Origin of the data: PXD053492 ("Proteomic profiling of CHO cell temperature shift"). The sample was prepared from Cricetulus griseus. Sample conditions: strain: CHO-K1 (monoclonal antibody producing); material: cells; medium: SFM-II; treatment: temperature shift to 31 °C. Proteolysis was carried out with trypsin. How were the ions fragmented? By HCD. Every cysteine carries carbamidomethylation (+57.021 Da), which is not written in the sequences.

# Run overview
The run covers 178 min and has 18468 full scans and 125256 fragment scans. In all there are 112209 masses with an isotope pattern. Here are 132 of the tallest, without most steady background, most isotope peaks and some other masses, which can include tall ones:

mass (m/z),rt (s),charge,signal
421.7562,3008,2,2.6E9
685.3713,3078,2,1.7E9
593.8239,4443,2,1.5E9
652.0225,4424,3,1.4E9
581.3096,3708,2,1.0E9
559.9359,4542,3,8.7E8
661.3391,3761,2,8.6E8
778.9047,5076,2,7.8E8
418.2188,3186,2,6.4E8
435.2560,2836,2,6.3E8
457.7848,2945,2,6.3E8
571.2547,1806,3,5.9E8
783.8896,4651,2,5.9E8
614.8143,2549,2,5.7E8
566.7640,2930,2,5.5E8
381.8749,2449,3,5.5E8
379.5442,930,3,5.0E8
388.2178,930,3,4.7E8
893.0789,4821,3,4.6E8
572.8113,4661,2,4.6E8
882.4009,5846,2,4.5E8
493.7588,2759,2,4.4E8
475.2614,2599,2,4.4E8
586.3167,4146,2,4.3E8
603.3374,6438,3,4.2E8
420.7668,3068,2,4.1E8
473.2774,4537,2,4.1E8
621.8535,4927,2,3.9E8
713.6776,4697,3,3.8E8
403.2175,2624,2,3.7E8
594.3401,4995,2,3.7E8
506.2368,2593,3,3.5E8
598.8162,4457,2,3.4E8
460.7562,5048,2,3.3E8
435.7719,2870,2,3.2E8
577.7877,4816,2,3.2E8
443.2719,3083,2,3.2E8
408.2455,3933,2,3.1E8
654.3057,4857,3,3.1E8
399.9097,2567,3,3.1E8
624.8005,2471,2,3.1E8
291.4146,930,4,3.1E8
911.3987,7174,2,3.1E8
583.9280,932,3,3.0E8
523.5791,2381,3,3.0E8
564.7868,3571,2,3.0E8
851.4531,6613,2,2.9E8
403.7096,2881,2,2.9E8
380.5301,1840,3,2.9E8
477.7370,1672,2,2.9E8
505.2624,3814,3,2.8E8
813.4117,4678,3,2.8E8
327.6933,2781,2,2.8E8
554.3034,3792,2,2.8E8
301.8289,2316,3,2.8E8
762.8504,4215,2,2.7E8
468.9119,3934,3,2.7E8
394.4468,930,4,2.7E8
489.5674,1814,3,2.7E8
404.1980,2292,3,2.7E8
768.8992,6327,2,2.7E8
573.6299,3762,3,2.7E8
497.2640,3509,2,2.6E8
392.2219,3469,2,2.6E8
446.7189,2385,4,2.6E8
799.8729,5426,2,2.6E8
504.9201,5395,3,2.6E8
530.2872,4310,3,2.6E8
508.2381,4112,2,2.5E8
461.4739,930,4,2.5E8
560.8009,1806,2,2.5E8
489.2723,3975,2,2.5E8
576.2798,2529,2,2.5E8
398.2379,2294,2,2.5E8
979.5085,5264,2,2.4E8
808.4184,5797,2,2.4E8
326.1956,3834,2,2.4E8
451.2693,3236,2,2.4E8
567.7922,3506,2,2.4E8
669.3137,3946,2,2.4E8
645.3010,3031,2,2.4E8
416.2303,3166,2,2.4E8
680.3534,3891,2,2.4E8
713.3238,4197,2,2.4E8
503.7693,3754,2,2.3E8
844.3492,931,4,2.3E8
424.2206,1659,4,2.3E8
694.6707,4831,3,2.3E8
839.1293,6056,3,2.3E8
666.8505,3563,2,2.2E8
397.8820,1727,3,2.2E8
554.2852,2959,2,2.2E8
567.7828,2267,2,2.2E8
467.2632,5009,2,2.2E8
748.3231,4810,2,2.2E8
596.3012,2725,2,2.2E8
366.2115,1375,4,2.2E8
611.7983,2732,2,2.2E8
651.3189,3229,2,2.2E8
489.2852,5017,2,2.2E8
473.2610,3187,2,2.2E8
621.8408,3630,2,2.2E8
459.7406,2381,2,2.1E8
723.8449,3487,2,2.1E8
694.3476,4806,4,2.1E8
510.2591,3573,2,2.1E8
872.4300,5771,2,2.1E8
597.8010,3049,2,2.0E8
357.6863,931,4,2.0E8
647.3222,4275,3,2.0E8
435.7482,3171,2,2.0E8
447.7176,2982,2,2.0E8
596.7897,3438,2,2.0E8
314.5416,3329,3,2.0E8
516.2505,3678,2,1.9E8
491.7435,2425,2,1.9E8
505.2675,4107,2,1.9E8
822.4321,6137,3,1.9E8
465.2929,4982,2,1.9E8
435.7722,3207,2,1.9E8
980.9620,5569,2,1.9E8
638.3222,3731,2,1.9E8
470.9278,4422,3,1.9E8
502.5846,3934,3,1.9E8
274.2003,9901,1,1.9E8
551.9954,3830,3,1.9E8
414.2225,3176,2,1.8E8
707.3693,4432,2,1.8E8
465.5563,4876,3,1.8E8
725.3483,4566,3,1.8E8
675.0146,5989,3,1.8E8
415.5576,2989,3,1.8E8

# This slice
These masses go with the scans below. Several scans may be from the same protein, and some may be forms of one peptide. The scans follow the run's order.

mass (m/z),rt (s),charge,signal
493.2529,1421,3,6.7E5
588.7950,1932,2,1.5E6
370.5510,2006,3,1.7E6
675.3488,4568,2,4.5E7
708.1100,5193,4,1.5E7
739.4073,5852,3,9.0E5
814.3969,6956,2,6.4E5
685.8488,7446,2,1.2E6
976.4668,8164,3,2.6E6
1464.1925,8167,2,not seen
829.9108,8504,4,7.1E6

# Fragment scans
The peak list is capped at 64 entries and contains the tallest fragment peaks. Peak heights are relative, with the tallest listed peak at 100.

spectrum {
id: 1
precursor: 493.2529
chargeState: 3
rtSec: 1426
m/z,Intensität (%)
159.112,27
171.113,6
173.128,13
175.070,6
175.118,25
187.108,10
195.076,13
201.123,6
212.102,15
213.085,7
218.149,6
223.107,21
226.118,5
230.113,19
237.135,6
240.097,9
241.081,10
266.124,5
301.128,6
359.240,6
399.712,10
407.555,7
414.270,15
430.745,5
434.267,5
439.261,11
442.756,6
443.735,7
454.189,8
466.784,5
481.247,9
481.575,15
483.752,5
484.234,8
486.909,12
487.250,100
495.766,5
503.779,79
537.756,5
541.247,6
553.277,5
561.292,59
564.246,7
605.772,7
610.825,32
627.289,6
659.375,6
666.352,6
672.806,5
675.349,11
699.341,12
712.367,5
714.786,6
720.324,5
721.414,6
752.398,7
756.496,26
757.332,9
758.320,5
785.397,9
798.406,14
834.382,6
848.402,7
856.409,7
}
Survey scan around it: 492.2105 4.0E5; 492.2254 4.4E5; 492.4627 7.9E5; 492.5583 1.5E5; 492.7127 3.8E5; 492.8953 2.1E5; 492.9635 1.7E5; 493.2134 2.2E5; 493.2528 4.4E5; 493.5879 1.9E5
Candidate sequences:
#1 QEVDERPQHALR, probability 99%
Interpreted peaks:
ion	m/z
prec-H2O+++	487.250
y8++	503.779
y9++	561.292
y10++	610.825
y1	175.118
a2	230.113
y7++	439.261
y11++	675.349
b2-NH3	241.081
b2-H2O	240.097
b4-H2O	454.189
y10+++	407.555
y6	721.414
y11-H2O++	666.352
y3	359.240
int PQ	226.118
y7-NH3++	430.745
int QH	266.124

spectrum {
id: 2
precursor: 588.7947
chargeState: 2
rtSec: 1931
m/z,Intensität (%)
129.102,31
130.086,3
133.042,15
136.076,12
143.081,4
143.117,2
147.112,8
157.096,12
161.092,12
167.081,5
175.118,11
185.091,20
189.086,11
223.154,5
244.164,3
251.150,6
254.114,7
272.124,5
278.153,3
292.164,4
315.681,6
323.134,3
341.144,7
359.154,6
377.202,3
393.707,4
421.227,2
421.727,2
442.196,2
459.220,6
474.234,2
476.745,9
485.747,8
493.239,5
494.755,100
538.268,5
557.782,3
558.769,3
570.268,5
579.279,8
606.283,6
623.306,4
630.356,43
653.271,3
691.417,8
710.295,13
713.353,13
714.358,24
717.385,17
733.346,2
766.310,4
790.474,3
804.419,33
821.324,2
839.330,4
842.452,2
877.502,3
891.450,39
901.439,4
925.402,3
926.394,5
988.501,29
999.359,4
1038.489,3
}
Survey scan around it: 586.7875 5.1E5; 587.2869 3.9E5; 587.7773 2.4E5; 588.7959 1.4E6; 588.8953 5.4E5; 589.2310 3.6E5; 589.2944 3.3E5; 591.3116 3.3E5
Candidate sequences:
#1 TSPSSSPASLSR, probability 99%
Interpreted peaks:
ion	m/z
y10++	494.755
y6	630.356
y9	891.450
y8	804.419
y10	988.501
int SP	185.091
y7	717.385
int SP-CO	157.096
a2	161.092
b2	189.086
y1	175.118
y10-H2O++	485.747
int SPS-H2O	254.114
int SPSS	359.154
y6++	315.681
int SPS	272.124
y11++	538.268
int SP-H2O	167.081
y8-H2O++	393.707
b5-H2O	442.196

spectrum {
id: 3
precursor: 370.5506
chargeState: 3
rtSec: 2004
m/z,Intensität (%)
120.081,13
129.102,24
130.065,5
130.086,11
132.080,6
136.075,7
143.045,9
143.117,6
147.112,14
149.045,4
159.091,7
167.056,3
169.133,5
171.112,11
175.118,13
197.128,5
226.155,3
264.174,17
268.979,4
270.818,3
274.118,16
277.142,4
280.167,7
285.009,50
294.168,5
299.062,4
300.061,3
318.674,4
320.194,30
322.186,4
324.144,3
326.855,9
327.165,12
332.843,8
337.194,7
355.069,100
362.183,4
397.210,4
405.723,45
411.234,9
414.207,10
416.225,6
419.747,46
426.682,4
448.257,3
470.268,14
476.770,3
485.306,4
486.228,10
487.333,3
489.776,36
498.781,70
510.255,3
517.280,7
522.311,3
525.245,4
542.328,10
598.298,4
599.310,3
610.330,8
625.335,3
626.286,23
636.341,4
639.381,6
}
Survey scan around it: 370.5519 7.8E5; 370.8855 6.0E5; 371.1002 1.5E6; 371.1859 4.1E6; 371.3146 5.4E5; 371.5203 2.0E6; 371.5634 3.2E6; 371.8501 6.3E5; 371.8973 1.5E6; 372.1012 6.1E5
Candidate sequences:
#1 LGTPVDRPVR, probability 98%
Interpreted peaks:
ion	m/z
y9++	498.781
y7++	419.747
y9-H2O++	489.776
y4++	264.174
y8++	470.268
y1	175.118
b2	171.112
y7-NH3++	411.234
y7+++	280.167
a2	143.117
y5-NH3	625.335

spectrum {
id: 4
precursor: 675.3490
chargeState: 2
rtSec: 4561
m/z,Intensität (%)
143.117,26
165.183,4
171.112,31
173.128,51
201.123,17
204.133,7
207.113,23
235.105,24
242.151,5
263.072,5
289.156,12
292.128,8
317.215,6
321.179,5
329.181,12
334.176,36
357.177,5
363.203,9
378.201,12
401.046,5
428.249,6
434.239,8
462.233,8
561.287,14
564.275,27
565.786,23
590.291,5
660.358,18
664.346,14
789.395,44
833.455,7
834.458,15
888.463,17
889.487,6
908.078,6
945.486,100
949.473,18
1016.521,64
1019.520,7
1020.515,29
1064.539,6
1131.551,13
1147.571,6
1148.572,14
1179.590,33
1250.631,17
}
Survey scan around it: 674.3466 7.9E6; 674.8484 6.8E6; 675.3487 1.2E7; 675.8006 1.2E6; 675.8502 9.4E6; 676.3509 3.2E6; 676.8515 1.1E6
Candidate sequences:
#1 VAYAGVEVDELGK, probability 99%
Interpreted peaks:
ion	m/z
y9	945.486
y10	1016.521
y7	789.395
b3	334.176
y11	1179.590
b2	171.112
a2	143.117
int AY	235.105
int AY-CO	207.113
y6	660.358
y12	1250.631
y8	888.463
y5	561.287
a5	434.239
int YAG	292.128
b5	462.233
y2	204.133
y3	317.215
y4-H2O	428.249
int AGVE	357.177
y11++	590.291

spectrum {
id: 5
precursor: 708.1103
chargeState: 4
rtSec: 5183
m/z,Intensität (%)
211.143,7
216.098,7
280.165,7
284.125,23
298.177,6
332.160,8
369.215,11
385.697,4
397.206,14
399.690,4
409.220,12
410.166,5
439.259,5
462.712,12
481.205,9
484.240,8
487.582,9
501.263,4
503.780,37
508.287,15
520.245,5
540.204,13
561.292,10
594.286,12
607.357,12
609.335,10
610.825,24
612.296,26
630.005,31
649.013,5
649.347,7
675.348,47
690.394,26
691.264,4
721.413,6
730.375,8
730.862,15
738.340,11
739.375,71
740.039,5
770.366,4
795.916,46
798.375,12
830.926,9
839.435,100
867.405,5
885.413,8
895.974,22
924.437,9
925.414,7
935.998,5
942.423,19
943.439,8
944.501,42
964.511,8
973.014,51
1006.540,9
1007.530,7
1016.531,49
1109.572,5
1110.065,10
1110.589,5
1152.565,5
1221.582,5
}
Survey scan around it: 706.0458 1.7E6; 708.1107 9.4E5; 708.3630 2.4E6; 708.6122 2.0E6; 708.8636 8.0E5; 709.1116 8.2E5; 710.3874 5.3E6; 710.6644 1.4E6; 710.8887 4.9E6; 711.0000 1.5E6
Compared with scan 1, this peptide measures about 1351.68 Da heavier. The peaks in common include scan 1's y6, y7++, y8++, y9++, y10++ and y11++.
Candidate sequences:
#1 PADISQWSGPLSLQEVDERPQHALR, probability 99%
Interpreted peaks:
ion	m/z
y14++	839.435
y12++	739.375
y17++	973.014
y18++	1016.531
y11++	675.348
y13++	795.916
y16++	944.501
y8++	503.780
y16+++	630.005
b6	612.296
y10++	610.825
b3	284.125
y15++	895.974
b9	942.423
y12-NH3++	730.862
b4	397.206
b6-H2O	594.286
b7	798.375
a4	369.215
y9++	561.292
y19++ 13C	1110.065
y14-NH3++	830.926
y8	1006.540
b8	885.413
y17-NH3++	964.511
y12-H2O++	730.375
b5	484.240
y18-H2O++	1007.530
y17+++ 13C	649.347
b9-NH3	925.414
int PL	211.143
int SQ	216.098
int PLS-H2O	280.165
y6	721.413
int PLS	298.177
y7++	439.259
b8-H2O	867.405
b12-H2O	1221.582
y19++	1109.572
y17+++	649.013
y16-NH3++	935.998
y19+++	740.039
b11	1152.565

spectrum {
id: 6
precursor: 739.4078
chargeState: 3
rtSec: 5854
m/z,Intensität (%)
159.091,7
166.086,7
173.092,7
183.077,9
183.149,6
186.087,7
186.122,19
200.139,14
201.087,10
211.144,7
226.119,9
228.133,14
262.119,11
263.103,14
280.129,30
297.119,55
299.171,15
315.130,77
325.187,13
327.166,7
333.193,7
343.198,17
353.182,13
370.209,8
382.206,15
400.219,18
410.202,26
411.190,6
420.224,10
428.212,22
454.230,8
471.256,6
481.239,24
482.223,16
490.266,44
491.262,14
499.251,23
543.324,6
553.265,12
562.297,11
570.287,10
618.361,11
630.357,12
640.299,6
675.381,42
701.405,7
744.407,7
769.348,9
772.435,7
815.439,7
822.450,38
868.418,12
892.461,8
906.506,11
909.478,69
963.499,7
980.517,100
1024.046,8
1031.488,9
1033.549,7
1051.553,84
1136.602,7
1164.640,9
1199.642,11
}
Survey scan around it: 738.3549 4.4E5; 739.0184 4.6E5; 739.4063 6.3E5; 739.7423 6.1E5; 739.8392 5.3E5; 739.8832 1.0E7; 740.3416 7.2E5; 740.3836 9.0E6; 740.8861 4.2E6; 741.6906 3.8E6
Candidate sequences:
#1 VAYAGVEVDELGKVLTPTQVK, probability 60%
#2 another sequence or form, probability 40%
Interpreted peaks:
ion	m/z
y17++	906.506
b15++	772.435
Another precursor seems to contribute: EANLAASFGKPINF (2+), giving y1 166.086, b2 201.087, y2 280.129, b3 315.130, b4 428.212, y4 490.266, b5 499.251, b6 570.287, y5 618.361, y6 675.381, y7 822.450, y8 909.478, y9 980.517, y10 1051.553, y11 1164.640, b12 1199.642

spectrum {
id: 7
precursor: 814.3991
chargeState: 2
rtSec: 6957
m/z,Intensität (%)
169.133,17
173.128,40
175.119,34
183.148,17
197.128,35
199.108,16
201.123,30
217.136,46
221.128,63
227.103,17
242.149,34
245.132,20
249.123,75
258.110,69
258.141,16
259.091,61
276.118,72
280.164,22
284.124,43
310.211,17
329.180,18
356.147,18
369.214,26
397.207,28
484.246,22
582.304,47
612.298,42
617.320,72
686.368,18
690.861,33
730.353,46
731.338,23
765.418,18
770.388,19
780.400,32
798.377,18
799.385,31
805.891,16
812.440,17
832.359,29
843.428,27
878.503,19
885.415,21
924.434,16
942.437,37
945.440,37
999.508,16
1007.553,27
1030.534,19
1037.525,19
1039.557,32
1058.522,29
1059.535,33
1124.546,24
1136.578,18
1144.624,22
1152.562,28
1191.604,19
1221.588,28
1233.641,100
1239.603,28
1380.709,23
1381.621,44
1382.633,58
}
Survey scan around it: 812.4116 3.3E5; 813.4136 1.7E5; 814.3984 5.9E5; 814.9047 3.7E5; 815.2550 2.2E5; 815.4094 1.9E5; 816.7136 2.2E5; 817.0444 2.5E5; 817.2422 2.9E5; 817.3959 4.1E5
Compared with scan 5, the neutral mass is about 1201.63 Da lighter. The peaks in common include scan 5's b3, b4, b5, b6, b7, b8, b9 and b11.
Candidate sequences:
#1 PADISQWSGPLSLQE, probability 99%
Interpreted peaks:
ion	m/z
y2	276.118
y2-H2O	258.110
y2-NH3	259.091
b3	284.124
b6	612.298
b9	942.437
b11	1152.562
b4	397.207
b12	1239.603
b12-H2O	1221.588
a4	369.214
b5	484.246
b8	885.415
int ISQ	329.180
b7	798.377
y6	686.368
b9-H2O	924.434
prec-NH3++	805.891

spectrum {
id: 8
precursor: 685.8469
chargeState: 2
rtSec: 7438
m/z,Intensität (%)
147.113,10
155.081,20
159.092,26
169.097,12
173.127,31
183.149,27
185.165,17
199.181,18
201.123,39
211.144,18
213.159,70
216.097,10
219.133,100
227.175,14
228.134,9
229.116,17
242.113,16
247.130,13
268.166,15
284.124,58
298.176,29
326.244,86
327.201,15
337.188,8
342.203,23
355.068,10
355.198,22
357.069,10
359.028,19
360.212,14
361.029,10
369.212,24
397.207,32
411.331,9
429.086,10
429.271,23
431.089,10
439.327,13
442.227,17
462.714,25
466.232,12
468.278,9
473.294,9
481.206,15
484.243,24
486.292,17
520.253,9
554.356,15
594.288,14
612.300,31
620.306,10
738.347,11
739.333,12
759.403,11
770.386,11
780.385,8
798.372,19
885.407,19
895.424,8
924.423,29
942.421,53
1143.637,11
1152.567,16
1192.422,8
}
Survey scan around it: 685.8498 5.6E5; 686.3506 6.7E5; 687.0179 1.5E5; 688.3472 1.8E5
Against scan 7, this peptide measures about 257.10 Da lighter. Recurring here: that scan's b3, b4, b5, b6, b7, b8, b9 and b11. Moved by the same mass: that scan's y6 to 429.271 (y4 here).
Candidate sequences:
#1 PADISQWSGPLSL, probability 99%
Interpreted peaks:
ion	m/z
y2	219.133
b3	284.124
b9	942.421
y2-H2O	201.123
b4	397.207
b6	612.300
b9-H2O	924.423
int PLS	298.176
int PL-CO	183.149
immonium W	159.092
a4	369.212
b5	484.243
y4	429.271
int SGPL	355.198
int GP	155.081
b7	798.372
b8	885.407
int PL	211.144
y5	486.292
int DI	229.116
int SGP	242.113
b11	1152.567
int GPL	268.166
b6-H2O	594.288
b5-H2O	466.232
b2	169.097
y7	759.403
a7	770.386
int SQ	216.097
y5-H2O	468.278

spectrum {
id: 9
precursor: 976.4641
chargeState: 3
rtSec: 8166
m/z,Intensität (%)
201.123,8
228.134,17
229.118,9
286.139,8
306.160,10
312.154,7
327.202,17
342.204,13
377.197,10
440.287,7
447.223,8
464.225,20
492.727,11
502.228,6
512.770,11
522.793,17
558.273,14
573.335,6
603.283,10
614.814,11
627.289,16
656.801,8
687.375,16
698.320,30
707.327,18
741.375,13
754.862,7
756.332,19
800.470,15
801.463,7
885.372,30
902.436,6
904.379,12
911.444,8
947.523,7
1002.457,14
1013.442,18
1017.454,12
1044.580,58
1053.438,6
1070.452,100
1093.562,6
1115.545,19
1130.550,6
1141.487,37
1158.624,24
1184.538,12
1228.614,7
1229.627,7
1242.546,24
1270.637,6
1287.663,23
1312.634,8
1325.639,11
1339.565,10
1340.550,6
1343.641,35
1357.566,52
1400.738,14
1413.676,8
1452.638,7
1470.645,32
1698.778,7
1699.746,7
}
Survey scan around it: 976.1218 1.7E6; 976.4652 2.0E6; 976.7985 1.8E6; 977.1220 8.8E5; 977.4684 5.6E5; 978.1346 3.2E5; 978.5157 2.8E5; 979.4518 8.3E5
Candidate sequences:
#1 QVVIDGETCLLDILDTAGQEEYSAMR picked at isotope +1, probability 90%
Interpreted peaks:
ion	m/z
y9	1070.452
y12	1357.566
y10	1141.487
b12	1343.641
y13	1470.645
y7	885.372
y11	1242.546
y4	464.225
y6	756.332
b10	1115.545
y8	1013.442
b2	228.134
b3	327.202
y5	627.289
b9	1002.457
b7	741.375
int LLD	342.204
b12-H2O	1325.639
y3	377.197
y2	306.160
y12-H2O	1339.565
int ID	229.118
int ID-CO	201.123
b11 13C	1229.627
b11	1228.614
y13-H2O	1452.638
y15	1698.778
b4	440.287
y12-NH3	1340.550
y9-NH3	1053.438
int CLLD	502.228
Another precursor seems to contribute: LGDPAEYAHMVQTIIENPFLNGEVIR (3+), giving b3 286.139, y5 573.335, y6 687.375, y8 947.523, y9 1044.580, y10 1158.624, b11 1184.538, y11 1287.663

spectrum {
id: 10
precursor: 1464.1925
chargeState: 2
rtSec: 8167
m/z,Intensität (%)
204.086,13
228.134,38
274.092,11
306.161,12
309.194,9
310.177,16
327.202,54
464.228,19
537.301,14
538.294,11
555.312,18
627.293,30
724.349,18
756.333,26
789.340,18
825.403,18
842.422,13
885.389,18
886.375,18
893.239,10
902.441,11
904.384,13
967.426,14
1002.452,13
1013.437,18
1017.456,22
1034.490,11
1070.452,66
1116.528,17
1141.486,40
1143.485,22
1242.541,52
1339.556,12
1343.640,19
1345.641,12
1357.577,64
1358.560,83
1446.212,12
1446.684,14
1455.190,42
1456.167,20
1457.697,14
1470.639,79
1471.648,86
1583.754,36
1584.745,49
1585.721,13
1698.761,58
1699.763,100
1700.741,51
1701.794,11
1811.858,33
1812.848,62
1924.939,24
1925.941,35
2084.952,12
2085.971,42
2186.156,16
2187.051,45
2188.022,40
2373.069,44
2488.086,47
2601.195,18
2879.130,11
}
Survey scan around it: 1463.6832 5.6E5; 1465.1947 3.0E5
Candidate sequences:
#1 QVVIDGETCLLDILDTAGQEEYSAMR picked at isotope +1, probability 90%
Interpreted peaks:
ion	m/z
y15 13C	1699.763
y13 13C	1471.648
y13	1470.639
y9	1070.452
y12	1357.577
y16 13C	1812.848
y15	1698.761
b3	327.202
y11	1242.541
y14 13C	1584.745
prec-NH3++	1455.190
y18 13C	2085.971
y10	1141.486
b2	228.134
y14	1583.754
y17 13C	1925.941
y16	1811.858
y5	627.293
y6	756.333
y17	1924.939
y4	464.228
b12	1343.640
b7-NH3	724.349
b8-NH3	825.403
b5	555.312
y7	885.389
y8	1013.437
b3-NH3	310.177
b5-H2O	537.301
b8	842.422
b9	1002.452
y12-H2O	1339.556
y2	306.161
y18	2084.952
b5-NH3	538.294
y18-NH3++	1034.490
b3-H2O	309.194

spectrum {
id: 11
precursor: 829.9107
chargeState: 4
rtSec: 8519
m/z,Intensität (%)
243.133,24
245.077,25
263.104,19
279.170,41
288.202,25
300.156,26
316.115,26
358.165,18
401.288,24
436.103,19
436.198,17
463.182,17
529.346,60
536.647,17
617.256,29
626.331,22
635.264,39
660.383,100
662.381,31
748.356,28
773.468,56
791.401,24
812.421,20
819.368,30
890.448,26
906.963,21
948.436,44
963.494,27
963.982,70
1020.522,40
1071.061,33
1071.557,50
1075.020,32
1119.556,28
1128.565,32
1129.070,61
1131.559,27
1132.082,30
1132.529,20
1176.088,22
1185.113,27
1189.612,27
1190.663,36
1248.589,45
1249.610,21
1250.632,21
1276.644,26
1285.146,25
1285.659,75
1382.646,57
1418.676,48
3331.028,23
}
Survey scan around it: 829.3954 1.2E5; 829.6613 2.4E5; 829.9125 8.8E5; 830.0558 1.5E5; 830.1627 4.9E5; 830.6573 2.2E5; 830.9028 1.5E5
Candidate sequences: no confident match

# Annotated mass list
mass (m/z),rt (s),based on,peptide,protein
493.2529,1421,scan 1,QEVDERPQHALR,Pebp1
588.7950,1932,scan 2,TSPSSSPASLSR,PCYT1A
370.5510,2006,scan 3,LGTPVDRPVR,a variant or close relative of PCYT1A
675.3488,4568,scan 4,VAYAGVEVDELGK,Pebp1
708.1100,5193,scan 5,PADISQWSGPLSLQEVDERPQHALR,Pebp1
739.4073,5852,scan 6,VAYAGVEVDELGKVLTPTQVK (uncertain),"Pebp1, if the peptide is right"
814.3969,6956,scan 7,PADISQWSGPLSLQE,Pebp1
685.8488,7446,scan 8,PADISQWSGPLSL,Pebp1
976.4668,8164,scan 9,QVVIDGETCLLDILDTAGQEEYSAMR picked at isotope +1,Cold shock domain-containing protein E1 (G3HQH1)
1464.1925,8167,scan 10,QVVIDGETCLLDILDTAGQEEYSAMR picked at isotope +1,Cold shock domain-containing protein E1 (G3HQH1)
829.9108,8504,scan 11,no label,-

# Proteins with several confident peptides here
- Scans 1, 4, 5, 7 and 8: 5 peptides of Phosphatidylethanolamine-binding protein 1 (Pebp1, A0A8C2MPJ6). These scans cover residues 2-39 of its 207 residues. Scan 6 may belong here too.
- Scans 2 and 3: 2 peptides of Choline-phosphate cytidylyltransferase A (PCYT1A, P49584) or of its close relatives.